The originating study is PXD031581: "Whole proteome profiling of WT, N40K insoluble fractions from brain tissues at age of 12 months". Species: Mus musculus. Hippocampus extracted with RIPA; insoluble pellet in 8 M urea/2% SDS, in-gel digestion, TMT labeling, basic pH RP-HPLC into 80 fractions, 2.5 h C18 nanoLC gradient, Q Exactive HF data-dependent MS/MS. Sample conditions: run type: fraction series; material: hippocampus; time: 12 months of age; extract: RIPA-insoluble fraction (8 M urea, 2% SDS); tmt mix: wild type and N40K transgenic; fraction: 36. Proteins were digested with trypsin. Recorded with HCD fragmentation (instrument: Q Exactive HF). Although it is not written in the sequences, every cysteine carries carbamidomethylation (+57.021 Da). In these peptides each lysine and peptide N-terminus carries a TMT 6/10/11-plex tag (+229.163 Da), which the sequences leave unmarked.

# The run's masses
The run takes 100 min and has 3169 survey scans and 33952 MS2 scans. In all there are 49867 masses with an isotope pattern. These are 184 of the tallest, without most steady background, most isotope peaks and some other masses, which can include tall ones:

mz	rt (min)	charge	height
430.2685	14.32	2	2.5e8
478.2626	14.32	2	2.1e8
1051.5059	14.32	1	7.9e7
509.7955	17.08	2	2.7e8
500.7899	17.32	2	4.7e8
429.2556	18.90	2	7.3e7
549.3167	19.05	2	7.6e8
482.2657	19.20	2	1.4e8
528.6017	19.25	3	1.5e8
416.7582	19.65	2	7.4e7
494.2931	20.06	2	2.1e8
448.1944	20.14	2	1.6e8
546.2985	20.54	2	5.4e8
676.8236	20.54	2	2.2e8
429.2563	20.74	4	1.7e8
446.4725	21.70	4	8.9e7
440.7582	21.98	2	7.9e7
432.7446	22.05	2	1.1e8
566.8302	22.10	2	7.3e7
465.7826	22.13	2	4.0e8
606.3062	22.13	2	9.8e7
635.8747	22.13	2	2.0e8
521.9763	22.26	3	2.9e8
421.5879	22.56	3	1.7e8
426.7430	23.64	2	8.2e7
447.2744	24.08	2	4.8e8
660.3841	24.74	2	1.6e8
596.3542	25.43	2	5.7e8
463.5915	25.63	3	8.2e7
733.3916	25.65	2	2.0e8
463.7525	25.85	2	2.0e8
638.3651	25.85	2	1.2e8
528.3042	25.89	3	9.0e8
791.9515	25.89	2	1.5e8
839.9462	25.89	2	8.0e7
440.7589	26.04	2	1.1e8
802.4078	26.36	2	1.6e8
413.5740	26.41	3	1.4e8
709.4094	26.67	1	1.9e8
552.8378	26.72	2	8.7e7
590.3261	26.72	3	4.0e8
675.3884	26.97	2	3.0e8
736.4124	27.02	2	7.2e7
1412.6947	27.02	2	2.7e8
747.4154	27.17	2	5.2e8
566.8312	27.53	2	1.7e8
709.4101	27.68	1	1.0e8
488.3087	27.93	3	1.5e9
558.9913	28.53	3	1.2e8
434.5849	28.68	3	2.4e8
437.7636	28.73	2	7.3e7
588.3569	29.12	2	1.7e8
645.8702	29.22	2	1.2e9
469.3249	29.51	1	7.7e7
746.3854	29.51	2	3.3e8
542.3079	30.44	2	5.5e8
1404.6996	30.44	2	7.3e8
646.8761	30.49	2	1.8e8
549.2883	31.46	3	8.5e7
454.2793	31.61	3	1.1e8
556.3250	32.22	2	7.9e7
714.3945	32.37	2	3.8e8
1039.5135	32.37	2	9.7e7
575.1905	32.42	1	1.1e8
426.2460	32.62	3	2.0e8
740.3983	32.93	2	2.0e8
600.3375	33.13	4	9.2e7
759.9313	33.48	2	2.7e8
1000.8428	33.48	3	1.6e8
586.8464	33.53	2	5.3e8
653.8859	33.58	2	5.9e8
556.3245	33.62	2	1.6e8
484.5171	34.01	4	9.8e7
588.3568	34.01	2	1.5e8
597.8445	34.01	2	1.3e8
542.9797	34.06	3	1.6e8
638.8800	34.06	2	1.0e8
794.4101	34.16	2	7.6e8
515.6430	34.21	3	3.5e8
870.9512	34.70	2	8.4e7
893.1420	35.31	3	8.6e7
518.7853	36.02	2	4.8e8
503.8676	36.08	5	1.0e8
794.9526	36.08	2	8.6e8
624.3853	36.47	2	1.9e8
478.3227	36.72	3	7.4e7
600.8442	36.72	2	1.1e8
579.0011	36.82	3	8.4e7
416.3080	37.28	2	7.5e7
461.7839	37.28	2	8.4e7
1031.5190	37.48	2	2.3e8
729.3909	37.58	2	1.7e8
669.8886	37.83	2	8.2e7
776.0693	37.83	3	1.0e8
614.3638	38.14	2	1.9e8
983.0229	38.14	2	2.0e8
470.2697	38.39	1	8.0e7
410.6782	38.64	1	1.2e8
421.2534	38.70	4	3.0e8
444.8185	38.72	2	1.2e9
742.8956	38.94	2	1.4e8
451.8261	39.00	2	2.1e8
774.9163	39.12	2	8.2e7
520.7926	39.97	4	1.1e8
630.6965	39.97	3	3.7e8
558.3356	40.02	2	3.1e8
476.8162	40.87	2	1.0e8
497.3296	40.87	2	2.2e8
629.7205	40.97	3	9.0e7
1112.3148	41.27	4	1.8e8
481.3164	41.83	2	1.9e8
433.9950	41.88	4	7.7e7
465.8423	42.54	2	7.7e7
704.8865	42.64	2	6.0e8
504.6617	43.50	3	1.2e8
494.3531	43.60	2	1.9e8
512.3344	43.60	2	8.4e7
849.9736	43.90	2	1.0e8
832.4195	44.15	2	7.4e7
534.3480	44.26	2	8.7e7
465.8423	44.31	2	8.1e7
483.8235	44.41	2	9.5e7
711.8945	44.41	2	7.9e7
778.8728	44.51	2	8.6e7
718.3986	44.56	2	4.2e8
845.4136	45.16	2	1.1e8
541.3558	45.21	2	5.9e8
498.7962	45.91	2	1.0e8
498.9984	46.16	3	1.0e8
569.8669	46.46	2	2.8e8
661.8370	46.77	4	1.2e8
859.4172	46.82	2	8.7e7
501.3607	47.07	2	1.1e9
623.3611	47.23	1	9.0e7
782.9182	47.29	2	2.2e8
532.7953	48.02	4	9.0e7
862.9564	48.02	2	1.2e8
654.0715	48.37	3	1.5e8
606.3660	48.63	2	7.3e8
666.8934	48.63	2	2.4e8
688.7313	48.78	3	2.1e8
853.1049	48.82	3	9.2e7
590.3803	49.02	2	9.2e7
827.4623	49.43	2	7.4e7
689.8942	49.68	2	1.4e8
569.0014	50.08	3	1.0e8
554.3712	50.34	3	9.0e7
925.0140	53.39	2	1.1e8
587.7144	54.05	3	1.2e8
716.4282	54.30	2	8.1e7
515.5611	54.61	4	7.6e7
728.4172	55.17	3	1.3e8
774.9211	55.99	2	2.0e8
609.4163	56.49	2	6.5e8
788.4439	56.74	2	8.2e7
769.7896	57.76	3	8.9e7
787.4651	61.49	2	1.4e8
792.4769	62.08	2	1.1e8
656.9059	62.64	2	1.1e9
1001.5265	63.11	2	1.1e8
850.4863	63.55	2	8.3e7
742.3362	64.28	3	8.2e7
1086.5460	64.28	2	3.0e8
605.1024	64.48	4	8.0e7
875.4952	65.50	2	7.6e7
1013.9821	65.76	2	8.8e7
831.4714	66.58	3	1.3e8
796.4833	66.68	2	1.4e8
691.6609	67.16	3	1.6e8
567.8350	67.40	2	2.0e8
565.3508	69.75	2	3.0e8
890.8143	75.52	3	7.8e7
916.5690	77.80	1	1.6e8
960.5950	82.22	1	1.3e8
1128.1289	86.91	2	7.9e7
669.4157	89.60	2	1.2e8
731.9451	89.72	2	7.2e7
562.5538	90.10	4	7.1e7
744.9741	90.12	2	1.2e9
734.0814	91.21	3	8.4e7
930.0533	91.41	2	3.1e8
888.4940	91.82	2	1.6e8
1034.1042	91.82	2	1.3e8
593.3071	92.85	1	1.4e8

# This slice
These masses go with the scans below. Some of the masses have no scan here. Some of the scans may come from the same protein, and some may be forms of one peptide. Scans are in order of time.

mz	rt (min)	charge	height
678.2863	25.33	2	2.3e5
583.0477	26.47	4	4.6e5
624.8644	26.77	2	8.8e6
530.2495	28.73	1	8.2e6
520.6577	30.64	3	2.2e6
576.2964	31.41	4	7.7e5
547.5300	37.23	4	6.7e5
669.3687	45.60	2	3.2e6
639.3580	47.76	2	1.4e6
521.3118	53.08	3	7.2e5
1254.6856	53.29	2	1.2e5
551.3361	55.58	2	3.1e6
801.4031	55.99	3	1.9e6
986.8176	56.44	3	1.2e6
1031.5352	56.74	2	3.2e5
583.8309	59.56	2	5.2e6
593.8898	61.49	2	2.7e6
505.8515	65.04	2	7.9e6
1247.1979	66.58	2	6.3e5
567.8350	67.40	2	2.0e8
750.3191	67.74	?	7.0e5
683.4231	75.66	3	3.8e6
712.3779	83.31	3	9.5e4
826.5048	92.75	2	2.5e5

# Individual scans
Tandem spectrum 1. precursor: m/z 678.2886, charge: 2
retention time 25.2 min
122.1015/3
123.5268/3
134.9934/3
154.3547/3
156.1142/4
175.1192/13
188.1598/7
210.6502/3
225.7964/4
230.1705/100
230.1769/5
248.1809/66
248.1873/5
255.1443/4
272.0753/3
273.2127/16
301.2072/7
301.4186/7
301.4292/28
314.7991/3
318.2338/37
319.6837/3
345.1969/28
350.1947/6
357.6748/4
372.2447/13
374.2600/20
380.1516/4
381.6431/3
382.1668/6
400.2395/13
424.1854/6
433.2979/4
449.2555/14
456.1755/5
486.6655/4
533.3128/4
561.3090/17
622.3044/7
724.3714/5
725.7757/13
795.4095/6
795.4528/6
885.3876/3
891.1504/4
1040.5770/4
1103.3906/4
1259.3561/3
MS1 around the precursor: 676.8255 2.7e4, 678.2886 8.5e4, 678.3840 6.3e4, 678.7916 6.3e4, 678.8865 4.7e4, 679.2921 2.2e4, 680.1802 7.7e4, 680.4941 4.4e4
Shortlist: not identified

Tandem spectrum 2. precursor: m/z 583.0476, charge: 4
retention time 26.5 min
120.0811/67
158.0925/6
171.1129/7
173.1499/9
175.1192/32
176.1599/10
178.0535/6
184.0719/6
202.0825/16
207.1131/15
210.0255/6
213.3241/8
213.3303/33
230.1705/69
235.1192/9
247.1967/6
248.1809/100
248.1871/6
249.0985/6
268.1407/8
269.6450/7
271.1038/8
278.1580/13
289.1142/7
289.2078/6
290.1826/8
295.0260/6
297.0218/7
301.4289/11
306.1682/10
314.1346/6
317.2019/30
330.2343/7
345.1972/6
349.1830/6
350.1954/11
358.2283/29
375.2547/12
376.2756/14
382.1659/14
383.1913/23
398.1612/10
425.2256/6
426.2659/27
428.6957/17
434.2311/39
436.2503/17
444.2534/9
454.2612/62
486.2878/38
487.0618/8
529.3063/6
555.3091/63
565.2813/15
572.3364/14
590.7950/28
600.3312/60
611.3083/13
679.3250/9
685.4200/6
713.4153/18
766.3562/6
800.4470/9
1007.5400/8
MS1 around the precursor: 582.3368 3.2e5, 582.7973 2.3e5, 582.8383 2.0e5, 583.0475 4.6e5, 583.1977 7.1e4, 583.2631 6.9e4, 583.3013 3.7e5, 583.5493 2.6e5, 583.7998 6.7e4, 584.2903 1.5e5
Shortlist: unknown

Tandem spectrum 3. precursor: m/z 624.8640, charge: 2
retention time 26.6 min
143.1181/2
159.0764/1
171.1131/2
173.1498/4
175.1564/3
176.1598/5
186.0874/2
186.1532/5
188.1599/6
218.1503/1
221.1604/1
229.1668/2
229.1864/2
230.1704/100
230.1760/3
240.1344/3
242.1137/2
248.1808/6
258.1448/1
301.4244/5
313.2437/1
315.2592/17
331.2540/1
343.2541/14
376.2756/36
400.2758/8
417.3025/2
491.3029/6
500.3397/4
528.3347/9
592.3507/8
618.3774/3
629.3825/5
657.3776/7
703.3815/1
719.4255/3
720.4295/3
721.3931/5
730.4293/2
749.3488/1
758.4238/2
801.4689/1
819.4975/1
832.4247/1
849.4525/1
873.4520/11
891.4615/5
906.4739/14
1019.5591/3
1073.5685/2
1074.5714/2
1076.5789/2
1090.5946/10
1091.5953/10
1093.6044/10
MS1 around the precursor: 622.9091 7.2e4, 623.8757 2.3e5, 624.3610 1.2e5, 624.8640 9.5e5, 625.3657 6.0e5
Shortlist:
#1 LGQETDK - uncertain
#2 IGQETDK - uncertain
Mass alone cannot separate the I and L versions.
Fragment matches for the first candidate: [(376.2756, "y1"), (491.3029, "y2"), (592.3507, "y3"), (721.3931, "y4"), (849.4525, "y5"), (906.4739, "y6"), (343.2541, "b1"), (400.2758, "b2"), (528.3347, "b3"), (657.3776, "b4"), (758.4238, "b5"), (873.4520, "b6"), (703.3815, "y4-H2O"), (832.4247, "y5-NH3"), (315.2592, "a1"), (500.3397, "a3"), (629.3825, "a4"), (730.4293, "a5"), (230.1704, "cleaved tag")]

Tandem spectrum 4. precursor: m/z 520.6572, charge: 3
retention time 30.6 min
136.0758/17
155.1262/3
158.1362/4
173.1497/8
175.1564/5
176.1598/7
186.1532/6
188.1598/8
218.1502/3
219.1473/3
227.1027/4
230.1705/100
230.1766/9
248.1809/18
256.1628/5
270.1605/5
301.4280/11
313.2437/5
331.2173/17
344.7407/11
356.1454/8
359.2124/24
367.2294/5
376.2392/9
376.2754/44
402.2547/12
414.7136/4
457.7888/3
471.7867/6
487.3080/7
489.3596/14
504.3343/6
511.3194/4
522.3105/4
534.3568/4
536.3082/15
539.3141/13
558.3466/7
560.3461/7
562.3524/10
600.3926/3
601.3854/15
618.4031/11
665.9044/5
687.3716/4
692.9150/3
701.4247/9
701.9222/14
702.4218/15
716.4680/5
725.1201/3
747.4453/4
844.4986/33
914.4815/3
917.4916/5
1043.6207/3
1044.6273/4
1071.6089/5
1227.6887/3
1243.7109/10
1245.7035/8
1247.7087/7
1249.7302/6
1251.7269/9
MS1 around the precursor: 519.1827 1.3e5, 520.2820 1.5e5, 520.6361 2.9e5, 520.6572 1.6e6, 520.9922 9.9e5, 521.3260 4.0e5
Shortlist:
#1 EKPEEIK - secure
Fragment matches: [(376.2754, "y1"), (489.3596, "y2"), (618.4031, "y3"), (747.4453, "y4"), (844.4986, "y5"), (601.3854, "y6^2"), (359.2124, "b1"), (716.4680, "b2"), (471.7867, "b4^2"), (1071.6089, "b5"), (536.3082, "b5^2"), (600.3926, "y3-H2O"), (331.2173, "a1"), (1043.6207, "a5"), (356.1454, "int. PEE"), (230.1705, "cleaved tag"), (1044.6273, "a5 M+1")]

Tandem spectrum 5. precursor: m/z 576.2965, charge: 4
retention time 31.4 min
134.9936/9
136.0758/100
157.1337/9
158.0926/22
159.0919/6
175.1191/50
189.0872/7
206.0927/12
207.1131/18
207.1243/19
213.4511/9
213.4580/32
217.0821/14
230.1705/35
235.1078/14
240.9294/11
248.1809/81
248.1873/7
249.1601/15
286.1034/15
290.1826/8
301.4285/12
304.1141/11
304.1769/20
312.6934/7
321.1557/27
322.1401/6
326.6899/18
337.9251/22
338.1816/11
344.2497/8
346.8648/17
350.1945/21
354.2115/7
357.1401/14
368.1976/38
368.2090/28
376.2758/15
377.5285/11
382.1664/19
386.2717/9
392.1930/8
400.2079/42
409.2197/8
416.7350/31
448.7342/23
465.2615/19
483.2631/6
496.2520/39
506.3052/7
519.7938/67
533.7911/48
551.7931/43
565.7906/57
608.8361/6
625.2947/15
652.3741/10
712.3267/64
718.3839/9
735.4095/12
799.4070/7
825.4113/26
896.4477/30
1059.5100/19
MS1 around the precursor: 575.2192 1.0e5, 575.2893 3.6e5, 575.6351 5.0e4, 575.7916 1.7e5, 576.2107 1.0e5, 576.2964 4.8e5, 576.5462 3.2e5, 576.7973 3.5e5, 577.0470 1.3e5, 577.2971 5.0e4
Shortlist:
#1 RHEM[Oxidation]PPHIYAISESAYR - secure
Fragment matches: [(175.1191, "y1"), (338.1816, "y2"), (409.2197, "y3"), (496.2520, "y4"), (625.2947, "y5"), (712.3267, "y6"), (825.4113, "y7"), (1059.5100, "y9"), (386.2717, "b1"), (652.3741, "b3"), (326.6899, "b3^2"), (799.4070, "b4"), (400.2079, "b4^2"), (448.7342, "b5^2"), (565.7906, "b7^2"), (377.5285, "b7^3"), (158.0926, "y1-NH3"), (321.1557, "y2-NH3"), (392.1930, "y3-NH3"), (506.3052, "b2-NH3"), (735.4095, "b4-CH4SO"), (189.0872, "int. SE-CO"), (207.1131, "int. YA-CO"), (217.0821, "int. SE"), (235.1078, "int. YA"), (286.1034, "int. SES-H2O"), (304.1141, "int. SES"), (322.1401, "int. SAY"), (136.0758, "imm. Y"), (230.1705, "cleaved tag")]

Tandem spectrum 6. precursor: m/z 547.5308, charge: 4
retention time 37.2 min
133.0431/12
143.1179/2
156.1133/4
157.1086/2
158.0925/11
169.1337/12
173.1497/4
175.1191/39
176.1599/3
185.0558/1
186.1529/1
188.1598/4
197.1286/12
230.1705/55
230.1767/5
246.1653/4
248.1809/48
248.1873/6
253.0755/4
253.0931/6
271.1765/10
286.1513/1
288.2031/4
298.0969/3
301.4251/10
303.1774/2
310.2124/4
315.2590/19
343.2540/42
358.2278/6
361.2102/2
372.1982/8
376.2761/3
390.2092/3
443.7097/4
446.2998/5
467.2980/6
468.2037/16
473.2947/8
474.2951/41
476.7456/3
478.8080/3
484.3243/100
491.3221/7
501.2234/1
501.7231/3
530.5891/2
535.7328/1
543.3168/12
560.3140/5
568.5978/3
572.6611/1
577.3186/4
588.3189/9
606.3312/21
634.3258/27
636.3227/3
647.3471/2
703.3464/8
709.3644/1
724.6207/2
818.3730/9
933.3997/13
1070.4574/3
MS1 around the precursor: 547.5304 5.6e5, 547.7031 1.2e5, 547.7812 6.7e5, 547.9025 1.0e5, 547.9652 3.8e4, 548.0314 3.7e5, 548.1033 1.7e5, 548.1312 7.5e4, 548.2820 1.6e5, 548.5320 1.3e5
Shortlist:
#1 IMCHDDDDKDPVLR - secure
Fragment matches: [(175.1191, "y1"), (288.2031, "y2"), (484.3243, "y4"), (478.8080, "y6^2"), (343.2540, "b1"), (474.2951, "b2"), (634.3258, "b3"), (443.7097, "b5^2"), (501.2234, "b6^2"), (568.5978, "b10^3"), (157.1086, "y1-H2O"), (158.0925, "y1-NH3"), (271.1765, "y2-NH3"), (467.2980, "y4-NH3"), (315.2590, "a1"), (446.2998, "a2"), (606.3312, "a3"), (169.1337, "int. PV-CO"), (197.1286, "int. PV"), (253.0931, "int. HD"), (298.0969, "int. CH"), (310.2124, "int. PVL"), (473.2947, "int. DK"), (588.3189, "int. DDK"), (703.3464, "int. DDDK"), (133.0431, "imm. C(cam)"), (230.1705, "cleaved tag")]

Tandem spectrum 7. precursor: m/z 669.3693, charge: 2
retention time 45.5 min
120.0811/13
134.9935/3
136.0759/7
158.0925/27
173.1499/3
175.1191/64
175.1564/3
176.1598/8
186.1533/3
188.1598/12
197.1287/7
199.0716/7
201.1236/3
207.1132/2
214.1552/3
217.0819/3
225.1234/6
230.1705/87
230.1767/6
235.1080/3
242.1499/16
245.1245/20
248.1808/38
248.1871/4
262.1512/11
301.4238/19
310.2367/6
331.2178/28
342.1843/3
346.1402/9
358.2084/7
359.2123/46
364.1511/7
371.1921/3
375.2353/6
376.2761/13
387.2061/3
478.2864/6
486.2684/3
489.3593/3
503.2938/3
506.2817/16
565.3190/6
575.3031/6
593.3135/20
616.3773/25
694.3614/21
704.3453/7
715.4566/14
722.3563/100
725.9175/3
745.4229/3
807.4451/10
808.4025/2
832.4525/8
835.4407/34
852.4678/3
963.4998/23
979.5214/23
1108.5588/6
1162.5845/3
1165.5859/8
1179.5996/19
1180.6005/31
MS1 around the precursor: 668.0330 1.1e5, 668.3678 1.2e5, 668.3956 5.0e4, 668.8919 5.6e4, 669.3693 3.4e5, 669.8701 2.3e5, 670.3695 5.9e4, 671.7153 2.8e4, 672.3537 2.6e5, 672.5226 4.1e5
Shortlist:
#1 EFSEIQLSR - secure
Fragment matches: [(175.1191, "y1"), (262.1512, "y2"), (375.2353, "y3"), (503.2938, "y4"), (616.3773, "y5"), (745.4229, "y6"), (832.4525, "y7"), (979.5214, "y8"), (359.2123, "b1"), (506.2817, "b2"), (593.3135, "b3"), (722.3563, "b4"), (835.4407, "b5"), (963.4998, "b6"), (158.0925, "y1-NH3"), (245.1245, "y2-NH3"), (358.2084, "y3-NH3"), (486.2684, "y4-NH3"), (575.3031, "b3-H2O"), (704.3453, "b4-H2O"), (331.2178, "a1"), (478.2864, "a2"), (565.3190, "a3"), (694.3614, "a4"), (807.4451, "a5"), (199.0716, "int. SE-H2O"), (201.1236, "int. LS"), (207.1132, "int. FS-CO"), (214.1552, "int. IQ-CO"), (217.0819, "int. SE"), (235.1080, "int. FS"), (242.1499, "int. IQ"), (346.1402, "int. FSE-H2O"), (364.1511, "int. FSE"), (371.1921, "int. EIQ"), (120.0811, "imm. F"), (230.1705, "cleaved tag")]

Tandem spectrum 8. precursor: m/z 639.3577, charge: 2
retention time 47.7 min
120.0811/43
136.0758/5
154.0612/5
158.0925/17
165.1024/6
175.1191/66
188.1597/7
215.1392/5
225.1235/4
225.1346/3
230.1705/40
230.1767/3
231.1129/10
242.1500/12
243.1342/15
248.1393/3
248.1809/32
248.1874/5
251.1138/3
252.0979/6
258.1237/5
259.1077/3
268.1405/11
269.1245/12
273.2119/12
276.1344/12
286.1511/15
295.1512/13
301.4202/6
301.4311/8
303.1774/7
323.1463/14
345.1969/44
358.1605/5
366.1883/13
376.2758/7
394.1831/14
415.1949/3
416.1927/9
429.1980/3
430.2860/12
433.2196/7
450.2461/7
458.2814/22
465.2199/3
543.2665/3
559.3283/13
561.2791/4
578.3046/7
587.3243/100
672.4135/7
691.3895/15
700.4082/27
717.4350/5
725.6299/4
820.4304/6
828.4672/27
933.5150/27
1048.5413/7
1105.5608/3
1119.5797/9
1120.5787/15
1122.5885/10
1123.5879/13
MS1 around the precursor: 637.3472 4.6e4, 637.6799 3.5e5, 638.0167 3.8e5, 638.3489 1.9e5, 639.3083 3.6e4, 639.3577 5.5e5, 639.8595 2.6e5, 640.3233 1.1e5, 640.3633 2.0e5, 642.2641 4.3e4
Shortlist:
#1 DIEIQFQR - secure
Fragment matches: [(175.1191, "y1"), (303.1774, "y2"), (450.2461, "y3"), (578.3046, "y4"), (691.3895, "y5"), (820.4304, "y6"), (933.5150, "y7"), (345.1969, "b1"), (458.2814, "b2"), (587.3243, "b3"), (700.4082, "b4"), (828.4672, "b5"), (158.0925, "y1-NH3"), (286.1511, "y2-NH3"), (433.2196, "y3-NH3"), (561.2791, "y4-NH3"), (430.2860, "a2"), (559.3283, "a3"), (672.4135, "a4"), (215.1392, "int. IE-CO"), (225.1235, "int. IE-H2O"), (242.1500, "int. IQ"), (243.1342, "int. IE"), (248.1393, "int. QF-CO"), (276.1344, "int. QF"), (120.0811, "imm. F"), (230.1705, "cleaved tag")]

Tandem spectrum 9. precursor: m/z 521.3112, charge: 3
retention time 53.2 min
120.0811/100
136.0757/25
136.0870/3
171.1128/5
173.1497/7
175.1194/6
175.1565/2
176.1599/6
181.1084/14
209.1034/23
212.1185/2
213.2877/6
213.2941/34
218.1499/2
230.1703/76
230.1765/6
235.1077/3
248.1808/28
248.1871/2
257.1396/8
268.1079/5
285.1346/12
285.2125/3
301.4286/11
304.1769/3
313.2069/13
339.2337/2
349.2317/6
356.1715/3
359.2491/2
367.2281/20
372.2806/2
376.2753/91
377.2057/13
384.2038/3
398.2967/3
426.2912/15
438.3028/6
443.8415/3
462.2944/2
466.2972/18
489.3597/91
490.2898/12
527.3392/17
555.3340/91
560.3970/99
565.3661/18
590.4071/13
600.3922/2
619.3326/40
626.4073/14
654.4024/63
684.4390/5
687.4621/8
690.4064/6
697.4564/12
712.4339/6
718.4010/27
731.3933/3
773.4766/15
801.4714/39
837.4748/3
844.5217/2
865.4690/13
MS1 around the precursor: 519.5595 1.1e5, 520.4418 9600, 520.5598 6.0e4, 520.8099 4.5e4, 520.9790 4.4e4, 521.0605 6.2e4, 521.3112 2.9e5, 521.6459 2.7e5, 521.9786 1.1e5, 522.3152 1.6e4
Shortlist:
#1 M[Oxidation]LEVFHAIK - secure
Fragment matches: [(376.2753, "y1"), (489.3597, "y2"), (560.3970, "y3"), (697.4564, "y4"), (349.2317, "y4^2"), (844.5217, "y5"), (377.2057, "b1"), (490.2898, "b2"), (619.3326, "b3"), (718.4010, "b4"), (865.4690, "b5"), (359.2491, "y1-NH3"), (426.2912, "b2-CH4SO"), (555.3340, "b3-CH4SO"), (654.4024, "b4-CH4SO"), (801.4714, "b5-CH4SO"), (462.2944, "a2"), (690.4064, "a4"), (837.4748, "a5"), (181.1084, "int. HA-CO"), (209.1034, "int. HA"), (257.1396, "int. FH-CO"), (285.1346, "int. FH"), (356.1715, "int. FHA"), (384.2038, "int. VFH"), (120.0811, "imm. F"), (230.1703, "cleaved tag")]

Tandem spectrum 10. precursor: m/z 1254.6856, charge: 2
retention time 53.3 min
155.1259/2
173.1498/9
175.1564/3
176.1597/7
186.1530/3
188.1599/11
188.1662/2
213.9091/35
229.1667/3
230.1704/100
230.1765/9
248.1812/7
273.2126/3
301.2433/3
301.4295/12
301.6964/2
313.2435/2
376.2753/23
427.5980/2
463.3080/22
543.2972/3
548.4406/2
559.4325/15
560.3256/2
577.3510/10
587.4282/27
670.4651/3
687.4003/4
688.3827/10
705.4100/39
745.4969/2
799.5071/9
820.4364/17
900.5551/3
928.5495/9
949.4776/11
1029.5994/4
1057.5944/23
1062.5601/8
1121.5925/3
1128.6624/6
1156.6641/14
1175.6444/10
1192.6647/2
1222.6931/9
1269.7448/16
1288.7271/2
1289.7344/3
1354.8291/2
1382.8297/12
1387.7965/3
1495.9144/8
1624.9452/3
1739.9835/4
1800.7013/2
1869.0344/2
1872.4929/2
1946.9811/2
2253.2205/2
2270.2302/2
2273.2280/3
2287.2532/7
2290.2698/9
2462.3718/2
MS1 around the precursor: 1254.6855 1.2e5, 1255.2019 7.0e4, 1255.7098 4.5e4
Shortlist:
#1 KM[Oxidation]EEEVLLLEDQNSK - probable
Fragment matches: [(376.2753, "y1"), (463.3080, "y2"), (577.3510, "y3"), (705.4100, "y4"), (820.4364, "y5"), (949.4776, "y6"), (1062.5601, "y7"), (1175.6444, "y8"), (1288.7271, "y9"), (1387.7965, "y10"), (587.4282, "b1"), (1121.5925, "b5"), (560.3256, "y3-NH3"), (687.4003, "y4-H2O"), (688.3827, "y4-NH3"), (670.4651, "b2-CH4SO"), (799.5071, "b3-CH4SO"), (928.5495, "b4-CH4SO"), (1057.5944, "b5-CH4SO"), (1156.6641, "b6-CH4SO"), (1269.7448, "b7-CH4SO"), (1382.8297, "b8-CH4SO"), (1495.9144, "b9-CH4SO"), (1624.9452, "b10-CH4SO"), (1739.9835, "b11-CH4SO"), (559.4325, "a1"), (1222.6931, "precursor-CH4SO^2"), (230.1704, "cleaved tag"), (1289.7344, "y9 M+1")]

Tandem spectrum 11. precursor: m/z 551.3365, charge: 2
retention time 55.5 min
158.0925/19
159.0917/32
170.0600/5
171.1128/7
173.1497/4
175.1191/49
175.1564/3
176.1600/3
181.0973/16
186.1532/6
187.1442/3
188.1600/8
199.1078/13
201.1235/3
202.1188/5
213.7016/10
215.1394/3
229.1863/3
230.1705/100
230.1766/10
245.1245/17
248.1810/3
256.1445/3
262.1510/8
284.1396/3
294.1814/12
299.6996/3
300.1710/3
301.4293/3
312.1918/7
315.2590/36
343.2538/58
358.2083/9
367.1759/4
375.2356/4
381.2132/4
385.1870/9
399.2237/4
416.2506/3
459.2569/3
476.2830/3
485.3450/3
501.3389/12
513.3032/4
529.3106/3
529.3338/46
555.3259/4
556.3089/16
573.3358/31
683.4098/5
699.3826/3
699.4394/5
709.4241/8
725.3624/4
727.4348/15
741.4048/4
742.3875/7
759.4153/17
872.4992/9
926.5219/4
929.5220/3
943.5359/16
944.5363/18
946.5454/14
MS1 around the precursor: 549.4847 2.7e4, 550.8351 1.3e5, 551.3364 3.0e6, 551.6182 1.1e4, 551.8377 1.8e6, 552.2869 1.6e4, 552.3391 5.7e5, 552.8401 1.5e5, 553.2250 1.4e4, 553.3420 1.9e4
Shortlist:
#1 LWPTLSR - secure
Fragment matches: [(175.1191, "y1"), (262.1510, "y2"), (375.2356, "y3"), (476.2830, "y4"), (573.3358, "y5"), (759.4153, "y6"), (343.2538, "b1"), (529.3338, "b2"), (727.4348, "b4"), (158.0925, "y1-NH3"), (245.1245, "y2-NH3"), (358.2083, "y3-NH3"), (459.2569, "y4-NH3"), (555.3259, "y5-H2O"), (556.3089, "y5-NH3"), (741.4048, "y6-H2O"), (742.3875, "y6-NH3"), (709.4241, "b4-H2O"), (315.2590, "a1"), (501.3389, "a2"), (699.4394, "a4"), (171.1128, "int. PT-CO"), (181.0973, "int. PT-H2O"), (187.1442, "int. TL-CO"), (199.1078, "int. PT"), (201.1235, "int. LS"), (215.1394, "int. TL"), (256.1445, "int. WP-CO"), (284.1396, "int. WP"), (294.1814, "int. PTL-H2O"), (312.1918, "int. PTL"), (367.1759, "int. WPT-H2O"), (385.1870, "int. WPT"), (399.2237, "int. PTLS"), (159.0917, "imm. W"), (230.1705, "cleaved tag")]

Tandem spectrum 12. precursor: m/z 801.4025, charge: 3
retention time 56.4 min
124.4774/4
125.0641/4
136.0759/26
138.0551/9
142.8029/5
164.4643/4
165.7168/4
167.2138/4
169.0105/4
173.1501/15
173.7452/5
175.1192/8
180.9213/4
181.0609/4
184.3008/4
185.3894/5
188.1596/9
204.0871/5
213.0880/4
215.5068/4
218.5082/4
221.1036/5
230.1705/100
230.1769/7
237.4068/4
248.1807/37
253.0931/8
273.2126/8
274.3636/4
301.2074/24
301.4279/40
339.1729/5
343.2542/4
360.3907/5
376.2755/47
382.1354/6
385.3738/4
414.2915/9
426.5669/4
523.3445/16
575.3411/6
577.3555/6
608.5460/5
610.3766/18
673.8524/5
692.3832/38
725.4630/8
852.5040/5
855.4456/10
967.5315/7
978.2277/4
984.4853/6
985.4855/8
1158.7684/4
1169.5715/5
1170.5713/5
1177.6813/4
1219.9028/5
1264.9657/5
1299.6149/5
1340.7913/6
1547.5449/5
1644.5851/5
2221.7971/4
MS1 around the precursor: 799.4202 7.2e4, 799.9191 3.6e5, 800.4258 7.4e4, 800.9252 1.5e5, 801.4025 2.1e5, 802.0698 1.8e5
Shortlist:
#1 ALYDYEGQEHDELSFK - secure
Fragment matches: [(376.2755, "y1"), (523.3445, "y2"), (610.3766, "y3"), (852.5040, "y5"), (967.5315, "y6"), (301.2074, "b1"), (414.2915, "b2"), (577.3555, "b3"), (692.3832, "b4"), (855.4456, "b5"), (984.4853, "b6"), (1169.5715, "b8"), (273.2126, "a1"), (382.1354, "int. EHD"), (136.0759, "imm. Y"), (230.1705, "cleaved tag"), (1170.5713, "b8 M+1")]

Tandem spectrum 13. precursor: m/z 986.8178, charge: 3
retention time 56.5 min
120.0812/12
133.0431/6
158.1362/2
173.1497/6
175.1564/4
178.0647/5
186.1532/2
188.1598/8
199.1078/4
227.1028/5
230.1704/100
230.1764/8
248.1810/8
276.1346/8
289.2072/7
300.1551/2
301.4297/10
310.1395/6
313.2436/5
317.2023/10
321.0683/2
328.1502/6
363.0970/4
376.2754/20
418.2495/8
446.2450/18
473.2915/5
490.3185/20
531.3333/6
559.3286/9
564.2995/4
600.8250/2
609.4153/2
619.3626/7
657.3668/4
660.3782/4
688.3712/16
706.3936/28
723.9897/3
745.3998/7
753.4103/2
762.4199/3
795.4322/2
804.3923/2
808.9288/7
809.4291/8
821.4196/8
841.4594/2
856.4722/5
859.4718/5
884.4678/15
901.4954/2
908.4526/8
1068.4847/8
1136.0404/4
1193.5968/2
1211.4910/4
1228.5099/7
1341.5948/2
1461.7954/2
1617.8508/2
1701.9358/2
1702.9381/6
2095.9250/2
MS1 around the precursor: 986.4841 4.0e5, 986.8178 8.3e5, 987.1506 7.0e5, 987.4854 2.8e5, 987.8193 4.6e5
Shortlist:
#1 SEIEGRPETIFQLCCSDSENK isolated at M+1 - probable
#2 SEIEGRPETIFQ[Deamidated]LCCSDSENK - outside chance
Deamidation and a 13C precursor both add about 1 Da.
Fragment matches for the first candidate: [(376.2754, "y1"), (490.3185, "y2"), (619.3626, "y3"), (706.3936, "y4"), (821.4196, "y5"), (908.4526, "y6"), (1068.4847, "y7"), (1228.5099, "y8"), (1341.5948, "y9"), (317.2023, "b1"), (446.2450, "b2"), (559.3286, "b3"), (688.3712, "b4"), (745.3998, "b5"), (901.4954, "b6"), (564.2995, "b8^2"), (808.9288, "b12^2"), (473.2915, "y2-NH3"), (804.3923, "y5-NH3"), (1211.4910, "y8-NH3"), (884.4678, "b6-NH3"), (856.4722, "b13-H2O^2"), (289.2072, "a1"), (418.2495, "a2"), (531.3333, "a3"), (660.3782, "a4"), (199.1078, "int. PE-CO"), (227.1028, "int. PE"), (276.1346, "int. FQ"), (300.1551, "int. IEG"), (310.1395, "int. PET-H2O"), (321.0683, "int. CC"), (328.1502, "int. PET"), (363.0970, "int. CSD"), (120.0812, "imm. F"), (133.0431, "imm. C(cam)"), (230.1704, "cleaved tag"), (809.4291, "b12^2 M+1")]

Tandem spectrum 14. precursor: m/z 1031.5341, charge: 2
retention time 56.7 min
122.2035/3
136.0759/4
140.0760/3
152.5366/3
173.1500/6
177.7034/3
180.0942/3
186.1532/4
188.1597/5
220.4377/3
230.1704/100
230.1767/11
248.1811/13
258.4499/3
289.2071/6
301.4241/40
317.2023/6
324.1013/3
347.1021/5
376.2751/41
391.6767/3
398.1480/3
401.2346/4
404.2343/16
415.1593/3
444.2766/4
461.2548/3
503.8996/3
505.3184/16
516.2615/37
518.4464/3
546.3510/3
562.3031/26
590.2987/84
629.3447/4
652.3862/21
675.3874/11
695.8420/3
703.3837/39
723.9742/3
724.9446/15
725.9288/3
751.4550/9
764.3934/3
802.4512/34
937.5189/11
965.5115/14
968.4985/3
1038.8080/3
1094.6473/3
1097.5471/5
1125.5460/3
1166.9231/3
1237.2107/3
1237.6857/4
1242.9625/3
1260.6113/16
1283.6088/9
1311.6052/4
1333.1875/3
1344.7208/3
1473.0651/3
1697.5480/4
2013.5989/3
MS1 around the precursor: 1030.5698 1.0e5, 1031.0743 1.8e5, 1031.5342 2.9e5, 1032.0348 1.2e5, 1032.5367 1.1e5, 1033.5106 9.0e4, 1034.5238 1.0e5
Shortlist:
#1 SSGEIVYCGQ[Deamidated]VFEK - secure
Fragment matches: [(376.2751, "y1"), (505.3184, "y2"), (652.3862, "y3"), (751.4550, "y4"), (937.5189, "y6"), (1097.5471, "y7"), (1260.6113, "y8"), (317.2023, "b1"), (404.2343, "b2"), (461.2548, "b3"), (590.2987, "b4"), (703.3837, "b5"), (802.4512, "b6"), (965.5115, "b7"), (1125.5460, "b8"), (1311.6052, "b10"), (289.2071, "a1"), (562.3031, "a4"), (675.3874, "a5"), (1283.6088, "a10"), (324.1013, "int. YC"), (347.1021, "int. CGQ[Deamidated]"), (136.0759, "imm. Y"), (230.1704, "cleaved tag")]

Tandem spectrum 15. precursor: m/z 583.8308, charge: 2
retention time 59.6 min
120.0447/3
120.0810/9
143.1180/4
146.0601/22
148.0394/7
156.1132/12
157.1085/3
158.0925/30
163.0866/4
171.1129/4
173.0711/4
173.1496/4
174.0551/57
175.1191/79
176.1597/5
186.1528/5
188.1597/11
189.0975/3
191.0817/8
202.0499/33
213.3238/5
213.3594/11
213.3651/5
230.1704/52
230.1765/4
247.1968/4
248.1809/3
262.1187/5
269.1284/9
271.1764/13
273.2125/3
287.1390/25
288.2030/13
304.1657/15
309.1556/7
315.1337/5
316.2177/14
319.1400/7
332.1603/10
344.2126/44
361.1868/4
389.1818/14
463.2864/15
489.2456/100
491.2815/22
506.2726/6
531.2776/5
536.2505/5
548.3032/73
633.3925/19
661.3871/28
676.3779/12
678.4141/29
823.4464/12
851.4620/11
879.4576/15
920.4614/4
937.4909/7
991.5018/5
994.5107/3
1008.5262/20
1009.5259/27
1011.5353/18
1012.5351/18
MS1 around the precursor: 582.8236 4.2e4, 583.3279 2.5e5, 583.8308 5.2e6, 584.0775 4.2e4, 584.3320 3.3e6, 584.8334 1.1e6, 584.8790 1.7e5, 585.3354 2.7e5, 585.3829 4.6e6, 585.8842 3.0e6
Shortlist:
#1 NFGIW[Dioxidation]LR - probable
Fragment matches: [(175.1191, "y1"), (288.2030, "y2"), (506.2726, "y3"), (676.3779, "y5"), (823.4464, "y6"), (344.2126, "b1"), (491.2815, "b2"), (548.3032, "b3"), (661.3871, "b4"), (879.4576, "b5"), (157.1085, "y1-H2O"), (158.0925, "y1-NH3"), (271.1764, "y2-NH3"), (489.2456, "y3-NH3"), (531.2776, "b3-NH3"), (316.2177, "a1"), (463.2864, "a2"), (633.3925, "a4"), (851.4620, "a5"), (143.1180, "int. GI-CO"), (171.1129, "int. GI"), (304.1657, "int. IW[Dioxidation]-CO"), (332.1603, "int. IW[Dioxidation]"), (389.1818, "int. GIW[Dioxidation]"), (536.2505, "int. FGIW[Dioxidation]"), (120.0810, "imm. F"), (230.1704, "cleaved tag")]

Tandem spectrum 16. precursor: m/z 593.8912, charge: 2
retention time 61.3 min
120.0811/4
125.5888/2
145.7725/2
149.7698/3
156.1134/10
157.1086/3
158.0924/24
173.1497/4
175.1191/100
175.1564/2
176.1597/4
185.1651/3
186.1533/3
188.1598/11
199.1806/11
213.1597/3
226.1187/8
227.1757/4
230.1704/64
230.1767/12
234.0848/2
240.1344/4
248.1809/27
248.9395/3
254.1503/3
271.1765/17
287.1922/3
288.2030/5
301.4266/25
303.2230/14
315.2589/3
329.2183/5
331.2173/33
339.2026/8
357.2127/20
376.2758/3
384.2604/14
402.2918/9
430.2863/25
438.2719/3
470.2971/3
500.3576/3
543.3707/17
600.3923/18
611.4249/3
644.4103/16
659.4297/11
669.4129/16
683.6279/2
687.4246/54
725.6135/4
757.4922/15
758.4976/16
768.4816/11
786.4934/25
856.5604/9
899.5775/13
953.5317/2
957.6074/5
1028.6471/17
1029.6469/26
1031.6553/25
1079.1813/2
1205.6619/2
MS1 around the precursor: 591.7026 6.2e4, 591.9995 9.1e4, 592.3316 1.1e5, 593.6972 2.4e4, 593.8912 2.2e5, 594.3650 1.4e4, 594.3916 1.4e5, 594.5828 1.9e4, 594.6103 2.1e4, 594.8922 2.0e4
Shortlist:
#1 TVIGSVLLR - secure
Fragment matches: [(175.1191, "y1"), (288.2030, "y2"), (500.3576, "y4"), (644.4103, "y6"), (757.4922, "y7"), (856.5604, "y8"), (331.2173, "b1"), (430.2863, "b2"), (543.3707, "b3"), (600.3923, "b4"), (687.4246, "b5"), (786.4934, "b6"), (899.5775, "b7"), (157.1086, "y1-H2O"), (158.0924, "y1-NH3"), (271.1765, "y2-NH3"), (384.2604, "y3-NH3"), (669.4129, "b5-H2O"), (768.4816, "b6-H2O"), (303.2230, "a1"), (402.2918, "a2"), (659.4297, "a5"), (758.4976, "a6"), (185.1651, "int. VI-CO"), (199.1806, "int. LL-CO"), (213.1597, "int. VI"), (227.1757, "int. LL"), (357.2127, "int. VIGS"), (230.1704, "cleaved tag")]

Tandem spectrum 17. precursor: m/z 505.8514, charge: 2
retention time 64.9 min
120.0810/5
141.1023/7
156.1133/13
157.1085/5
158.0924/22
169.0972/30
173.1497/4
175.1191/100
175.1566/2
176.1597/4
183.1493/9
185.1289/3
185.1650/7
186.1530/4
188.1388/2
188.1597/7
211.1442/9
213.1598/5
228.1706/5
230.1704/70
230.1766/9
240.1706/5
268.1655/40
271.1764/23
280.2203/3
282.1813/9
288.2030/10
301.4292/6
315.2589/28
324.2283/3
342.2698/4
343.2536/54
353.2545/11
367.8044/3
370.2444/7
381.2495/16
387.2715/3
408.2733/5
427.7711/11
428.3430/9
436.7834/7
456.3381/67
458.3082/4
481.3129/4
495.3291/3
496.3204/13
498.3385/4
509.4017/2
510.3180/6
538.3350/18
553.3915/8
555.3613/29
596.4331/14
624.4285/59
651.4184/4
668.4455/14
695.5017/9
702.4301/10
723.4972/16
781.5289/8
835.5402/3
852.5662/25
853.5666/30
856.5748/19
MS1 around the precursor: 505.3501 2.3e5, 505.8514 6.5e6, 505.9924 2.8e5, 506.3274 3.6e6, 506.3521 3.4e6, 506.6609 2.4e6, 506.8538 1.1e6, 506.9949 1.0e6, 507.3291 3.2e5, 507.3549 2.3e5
Shortlist:
#1 LLPAVLR - secure
Fragment matches: [(175.1191, "y1"), (288.2030, "y2"), (387.2715, "y3"), (458.3082, "y4"), (555.3613, "y5"), (668.4455, "y6"), (343.2536, "b1"), (456.3381, "b2"), (553.3915, "b3"), (624.4285, "b4"), (723.4972, "b5"), (157.1085, "y1-H2O"), (158.0924, "y1-NH3"), (271.1764, "y2-NH3"), (370.2444, "y3-NH3"), (538.3350, "y5-NH3"), (651.4184, "y6-NH3"), (315.2589, "a1"), (428.3430, "a2"), (596.4331, "a4"), (695.5017, "a5"), (141.1023, "int. PA-CO"), (169.0972, "int. PA"), (183.1493, "int. LP-CO"), (185.1650, "int. VL-CO"), (211.1442, "int. LP"), (213.1598, "int. VL"), (268.1655, "int. PAV"), (282.1813, "int. LPA"), (381.2495, "int. LPAV"), (230.1704, "cleaved tag")]

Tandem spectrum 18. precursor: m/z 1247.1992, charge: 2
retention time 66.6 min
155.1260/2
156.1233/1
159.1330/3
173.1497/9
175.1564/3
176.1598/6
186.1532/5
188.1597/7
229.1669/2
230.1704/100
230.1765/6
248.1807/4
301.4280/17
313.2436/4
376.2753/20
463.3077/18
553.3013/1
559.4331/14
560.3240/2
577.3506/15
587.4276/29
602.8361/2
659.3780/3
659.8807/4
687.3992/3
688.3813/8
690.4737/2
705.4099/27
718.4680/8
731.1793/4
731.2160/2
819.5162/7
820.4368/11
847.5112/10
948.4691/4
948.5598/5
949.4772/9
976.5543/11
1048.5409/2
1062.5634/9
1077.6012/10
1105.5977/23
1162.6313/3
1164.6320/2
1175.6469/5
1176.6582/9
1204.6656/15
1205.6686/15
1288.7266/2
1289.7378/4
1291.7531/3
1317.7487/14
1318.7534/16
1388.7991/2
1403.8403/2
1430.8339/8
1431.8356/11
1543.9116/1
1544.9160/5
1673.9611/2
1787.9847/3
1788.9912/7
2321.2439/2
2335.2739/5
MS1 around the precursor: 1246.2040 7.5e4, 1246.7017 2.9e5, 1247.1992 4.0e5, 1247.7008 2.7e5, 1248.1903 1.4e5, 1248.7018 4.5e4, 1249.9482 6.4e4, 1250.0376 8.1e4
Shortlist:
#1 KMEEEVLLLEDQNSK isolated at M+1 - secure
Fragment matches: [(376.2753, "y1"), (463.3077, "y2"), (577.3506, "y3"), (705.4099, "y4"), (820.4368, "y5"), (949.4772, "y6"), (1062.5634, "y7"), (1175.6469, "y8"), (1288.7266, "y9"), (587.4276, "b1"), (718.4680, "b2"), (847.5112, "b3"), (976.5543, "b4"), (1105.5977, "b5"), (1204.6656, "b6"), (1317.7487, "b7"), (659.3780, "b7^2"), (1430.8339, "b8"), (1543.9116, "b9"), (1787.9847, "b11"), (560.3240, "y3-NH3"), (687.3992, "y4-H2O"), (688.3813, "y4-NH3"), (559.4331, "a1"), (690.4737, "a2"), (819.5162, "a3"), (948.5598, "a4"), (1077.6012, "a5"), (230.1704, "cleaved tag"), (659.8807, "b7^2 M+1"), (1176.6582, "y8 M+1"), (1205.6686, "b6 M+1"), (1289.7378, "y9 M+1"), (1318.7534, "b7 M+1"), (1431.8356, "b8 M+1"), (1544.9160, "b9 M+1"), (1788.9912, "b11 M+1")]

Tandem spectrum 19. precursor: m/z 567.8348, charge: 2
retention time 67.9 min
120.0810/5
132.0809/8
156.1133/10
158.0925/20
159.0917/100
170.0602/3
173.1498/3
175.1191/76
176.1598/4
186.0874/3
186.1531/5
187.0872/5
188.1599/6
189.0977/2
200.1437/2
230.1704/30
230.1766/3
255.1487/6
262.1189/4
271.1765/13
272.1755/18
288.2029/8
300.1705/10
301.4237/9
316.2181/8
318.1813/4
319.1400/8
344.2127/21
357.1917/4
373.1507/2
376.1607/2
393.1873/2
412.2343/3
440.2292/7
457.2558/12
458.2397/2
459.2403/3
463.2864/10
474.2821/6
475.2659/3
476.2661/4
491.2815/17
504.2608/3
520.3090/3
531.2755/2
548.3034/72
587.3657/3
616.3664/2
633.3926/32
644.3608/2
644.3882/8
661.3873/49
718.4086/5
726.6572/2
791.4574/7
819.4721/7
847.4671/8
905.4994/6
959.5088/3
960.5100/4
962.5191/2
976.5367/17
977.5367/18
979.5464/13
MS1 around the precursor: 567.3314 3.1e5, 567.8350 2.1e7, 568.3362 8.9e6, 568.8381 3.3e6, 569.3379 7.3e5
Compared with scan 15, the neutral mass is about 31.99 Da lighter. The peaks in common include scan 15's b1, b2, b3, b4, y1 and y2. Moved by the same mass: scan 15's b5 to 847.4671, y3 to 474.2821, y5 to 644.3882, y6 to 791.4574.
Shortlist:
#1 NFGIWLR - secure
Fragment matches: [(175.1191, "y1"), (288.2029, "y2"), (474.2821, "y3"), (587.3657, "y4"), (644.3882, "y5"), (791.4574, "y6"), (344.2127, "b1"), (491.2815, "b2"), (548.3034, "b3"), (661.3873, "b4"), (847.4671, "b5"), (158.0925, "y1-NH3"), (271.1765, "y2-NH3"), (457.2558, "y3-NH3"), (531.2755, "b3-NH3"), (644.3608, "b4-NH3"), (316.2181, "a1"), (463.2864, "a2"), (520.3090, "a3"), (633.3926, "a4"), (819.4721, "a5"), (272.1755, "int. IW-CO"), (300.1705, "int. IW"), (318.1813, "int. FGI"), (357.1917, "int. GIW"), (504.2608, "int. FGIW"), (120.0810, "imm. F"), (159.0917, "imm. W"), (230.1704, "cleaved tag")]

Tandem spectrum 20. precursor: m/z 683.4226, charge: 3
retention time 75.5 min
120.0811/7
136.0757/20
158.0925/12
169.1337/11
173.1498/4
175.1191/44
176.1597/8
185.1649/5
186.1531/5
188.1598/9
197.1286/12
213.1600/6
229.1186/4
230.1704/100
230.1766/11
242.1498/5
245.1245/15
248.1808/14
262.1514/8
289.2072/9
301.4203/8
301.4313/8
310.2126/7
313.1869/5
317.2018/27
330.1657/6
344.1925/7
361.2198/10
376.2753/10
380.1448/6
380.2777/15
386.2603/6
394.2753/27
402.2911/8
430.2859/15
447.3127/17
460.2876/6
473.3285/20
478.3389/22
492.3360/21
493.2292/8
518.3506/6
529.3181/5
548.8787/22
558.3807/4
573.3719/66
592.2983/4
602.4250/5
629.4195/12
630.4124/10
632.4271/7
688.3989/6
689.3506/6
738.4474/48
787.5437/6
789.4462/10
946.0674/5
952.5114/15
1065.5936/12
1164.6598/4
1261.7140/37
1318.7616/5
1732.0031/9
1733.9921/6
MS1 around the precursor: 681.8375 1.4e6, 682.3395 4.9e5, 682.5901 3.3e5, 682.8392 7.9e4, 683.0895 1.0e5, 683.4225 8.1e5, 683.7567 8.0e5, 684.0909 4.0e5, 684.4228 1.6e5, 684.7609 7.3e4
Shortlist:
#1 SLKPVLYTDLVVSR - secure
Fragment matches: [(175.1191, "y1"), (262.1514, "y2"), (361.2198, "y3"), (460.2876, "y4"), (573.3719, "y5"), (688.3989, "y6"), (789.4462, "y7"), (952.5114, "y8"), (1065.5936, "y9"), (1164.6598, "y10"), (1261.7140, "y11"), (317.2018, "b1"), (430.2859, "b2"), (787.5437, "b3"), (394.2753, "b3^2"), (492.3360, "b5^2"), (548.8787, "b6^2"), (630.4124, "b7^2"), (738.4474, "b9^2"), (158.0925, "y1-NH3"), (245.1245, "y2-NH3"), (344.1925, "y3-NH3"), (289.2072, "a1"), (402.2911, "a2"), (169.1337, "int. PV-CO"), (185.1649, "int. VL-CO"), (197.1286, "int. PV"), (213.1600, "int. VL"), (229.1186, "int. DL"), (310.2126, "int. PVL"), (330.1657, "int. TDL"), (380.1448, "int. YTD"), (493.2292, "int. LYTD"), (689.3506, "int. PVLYTD"), (136.0757, "imm. Y"), (230.1704, "cleaved tag")]

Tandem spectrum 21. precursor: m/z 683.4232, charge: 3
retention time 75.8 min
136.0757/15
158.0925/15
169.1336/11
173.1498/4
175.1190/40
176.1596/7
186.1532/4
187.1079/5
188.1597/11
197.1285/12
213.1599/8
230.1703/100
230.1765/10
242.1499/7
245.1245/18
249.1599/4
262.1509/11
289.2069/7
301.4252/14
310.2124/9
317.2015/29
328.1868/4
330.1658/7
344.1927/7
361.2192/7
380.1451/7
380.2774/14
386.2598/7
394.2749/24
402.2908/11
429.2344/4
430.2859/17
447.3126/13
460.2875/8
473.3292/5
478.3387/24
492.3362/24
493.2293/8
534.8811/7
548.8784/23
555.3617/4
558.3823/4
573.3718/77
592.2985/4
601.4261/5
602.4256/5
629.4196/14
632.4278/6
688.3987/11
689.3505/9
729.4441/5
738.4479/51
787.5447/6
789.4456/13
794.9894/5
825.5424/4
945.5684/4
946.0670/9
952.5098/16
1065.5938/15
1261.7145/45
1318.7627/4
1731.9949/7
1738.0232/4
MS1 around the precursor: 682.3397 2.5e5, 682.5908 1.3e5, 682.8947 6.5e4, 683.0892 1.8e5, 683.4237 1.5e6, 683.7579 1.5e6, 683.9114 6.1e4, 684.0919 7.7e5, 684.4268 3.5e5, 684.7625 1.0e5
The same precursor as scan 20 and at about the same time. Recurring here: that scan's y3, y4, y5, y6, y7, y8, y9 and y11.
Shortlist:
#1 SLKPVLYTDLVVSR - secure
Fragment matches: [(175.1190, "y1"), (262.1509, "y2"), (361.2192, "y3"), (460.2875, "y4"), (573.3718, "y5"), (688.3987, "y6"), (789.4456, "y7"), (952.5098, "y8"), (1065.5938, "y9"), (1261.7145, "y11"), (317.2015, "b1"), (430.2859, "b2"), (787.5447, "b3"), (394.2749, "b3^2"), (492.3362, "b5^2"), (548.8784, "b6^2"), (738.4479, "b9^2"), (794.9894, "b10^2"), (158.0925, "y1-NH3"), (245.1245, "y2-NH3"), (344.1927, "y3-NH3"), (555.3617, "y5-H2O"), (729.4441, "b9-H2O^2"), (289.2069, "a1"), (402.2908, "a2"), (169.1336, "int. PV-CO"), (187.1079, "int. VS"), (197.1285, "int. PV"), (213.1599, "int. VL"), (310.2124, "int. PVL"), (328.1868, "int. DLV"), (330.1658, "int. TDL"), (380.1451, "int. YTD"), (429.2344, "int. TDLV"), (493.2293, "int. LYTD"), (689.3505, "int. PVLYTD"), (136.0757, "imm. Y"), (230.1703, "cleaved tag")]

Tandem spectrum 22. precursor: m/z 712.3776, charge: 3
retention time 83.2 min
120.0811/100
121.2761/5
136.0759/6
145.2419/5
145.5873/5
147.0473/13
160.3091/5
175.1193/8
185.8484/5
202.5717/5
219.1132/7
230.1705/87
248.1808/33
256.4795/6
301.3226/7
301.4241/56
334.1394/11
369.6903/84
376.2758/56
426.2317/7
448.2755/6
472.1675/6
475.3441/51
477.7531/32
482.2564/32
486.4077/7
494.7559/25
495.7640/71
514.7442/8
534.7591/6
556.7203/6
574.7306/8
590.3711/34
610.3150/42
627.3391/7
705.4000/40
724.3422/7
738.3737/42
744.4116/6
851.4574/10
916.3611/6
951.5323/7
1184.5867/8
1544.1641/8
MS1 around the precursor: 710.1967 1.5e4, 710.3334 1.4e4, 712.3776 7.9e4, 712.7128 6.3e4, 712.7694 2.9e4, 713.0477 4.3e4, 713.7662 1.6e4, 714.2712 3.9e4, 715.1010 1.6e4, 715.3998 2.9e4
Shortlist:
#1 HDQQLFADFVDDVK - secure
Fragment matches: [(376.2758, "y1"), (475.3441, "y2"), (590.3711, "y3"), (705.4000, "y4"), (951.5323, "y6"), (482.2564, "b2"), (610.3150, "b3"), (738.3737, "b4"), (369.6903, "b4^2"), (851.4574, "b5"), (426.2317, "b5^2"), (1184.5867, "b8"), (219.1132, "int. FA"), (334.1394, "int. FAD"), (120.0811, "imm. F"), (230.1705, "cleaved tag")]

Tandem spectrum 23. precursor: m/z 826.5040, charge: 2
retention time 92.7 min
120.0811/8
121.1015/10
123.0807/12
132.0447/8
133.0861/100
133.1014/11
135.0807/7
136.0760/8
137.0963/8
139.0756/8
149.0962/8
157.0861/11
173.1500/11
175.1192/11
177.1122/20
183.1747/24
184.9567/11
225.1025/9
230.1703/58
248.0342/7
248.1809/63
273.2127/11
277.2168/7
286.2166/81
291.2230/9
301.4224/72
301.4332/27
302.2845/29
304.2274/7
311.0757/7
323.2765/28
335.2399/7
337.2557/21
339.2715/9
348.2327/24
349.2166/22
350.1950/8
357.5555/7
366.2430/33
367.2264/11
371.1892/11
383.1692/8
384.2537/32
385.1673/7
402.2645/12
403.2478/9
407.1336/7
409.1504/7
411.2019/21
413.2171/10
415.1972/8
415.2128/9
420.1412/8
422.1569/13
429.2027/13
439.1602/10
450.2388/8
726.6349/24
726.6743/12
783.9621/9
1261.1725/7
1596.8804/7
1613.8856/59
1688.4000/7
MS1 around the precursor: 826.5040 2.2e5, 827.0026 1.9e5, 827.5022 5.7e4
Shortlist: unassigned

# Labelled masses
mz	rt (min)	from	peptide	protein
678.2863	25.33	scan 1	unknown	-
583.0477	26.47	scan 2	unknown	-
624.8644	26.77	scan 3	LGQETDK (I or L uncertain)	Nckap1 (or a close relative)
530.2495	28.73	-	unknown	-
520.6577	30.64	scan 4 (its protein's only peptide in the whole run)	EKPEEIK	Itgb8 (rests on one peptide)
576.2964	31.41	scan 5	RHEM[Oxidation]PPHIYAISESAYR	Myh10
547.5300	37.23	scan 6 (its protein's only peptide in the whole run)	IMCHDDDDKDPVLR	Dennd5a (rests on one peptide)
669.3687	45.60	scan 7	EFSEIQLSR	Mthfd1l
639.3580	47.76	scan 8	DIEIQFQR	Tiam2
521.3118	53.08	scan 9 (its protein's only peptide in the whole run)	M[Oxidation]LEVFHAIK	Copb1 (rests on one peptide)
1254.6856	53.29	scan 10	KM[Oxidation]EEEVLLLEDQNSK	Myh10
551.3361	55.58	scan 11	LWPTLSR	Sbf1
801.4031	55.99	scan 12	ALYDYEGQEHDELSFK	Pacsin2
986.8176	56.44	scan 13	SEIEGRPETIFQLCCSDSENK isolated at M+1	Tiam2
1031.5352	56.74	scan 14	SSGEIVYCGQ[Deamidated]VFEK	Rpl18a
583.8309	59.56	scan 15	NFGIW[Dioxidation]LR	Rpl18a
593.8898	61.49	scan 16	TVIGSVLLR	Ap3b1
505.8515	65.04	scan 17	LLPAVLR	Sbf1
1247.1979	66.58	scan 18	KMEEEVLLLEDQNSK isolated at M+1	Myh10
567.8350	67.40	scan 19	NFGIWLR	Rpl18a
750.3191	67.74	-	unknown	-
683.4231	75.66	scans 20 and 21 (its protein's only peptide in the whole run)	SLKPVLYTDLVVSR	Psd (rests on one peptide)
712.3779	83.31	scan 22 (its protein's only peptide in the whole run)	HDQQLFADFVDDVK	Ccpg1 (rests on one peptide)
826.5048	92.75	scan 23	unknown	-

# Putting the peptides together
- Scans 5, 10 and 18: 2 peptides of Myosin-10 (Myh10, Q61879). These scans cover residues 147-163 and 982-996 of its 1976 residues.
- Scans 8 and 13: 2 peptides of Rho guanine nucleotide exchange factor TIAM2 (Tiam2, Q6ZPF3). These scans cover residues 1444-1464 and 1608-1615 of its 1715 residues.
- Scans 11 and 17: 2 peptides of Myotubularin-related protein 5 (Sbf1, Q6ZPE2). These scans cover residues 584-590 and 733-739 of its 1867 residues.
- Scans 14, 15 and 19: 2 peptides of Large ribosomal subunit protein eL20 (Rpl18a, P62717). These scans cover residues 57-70 and 77-83 of its 176 residues.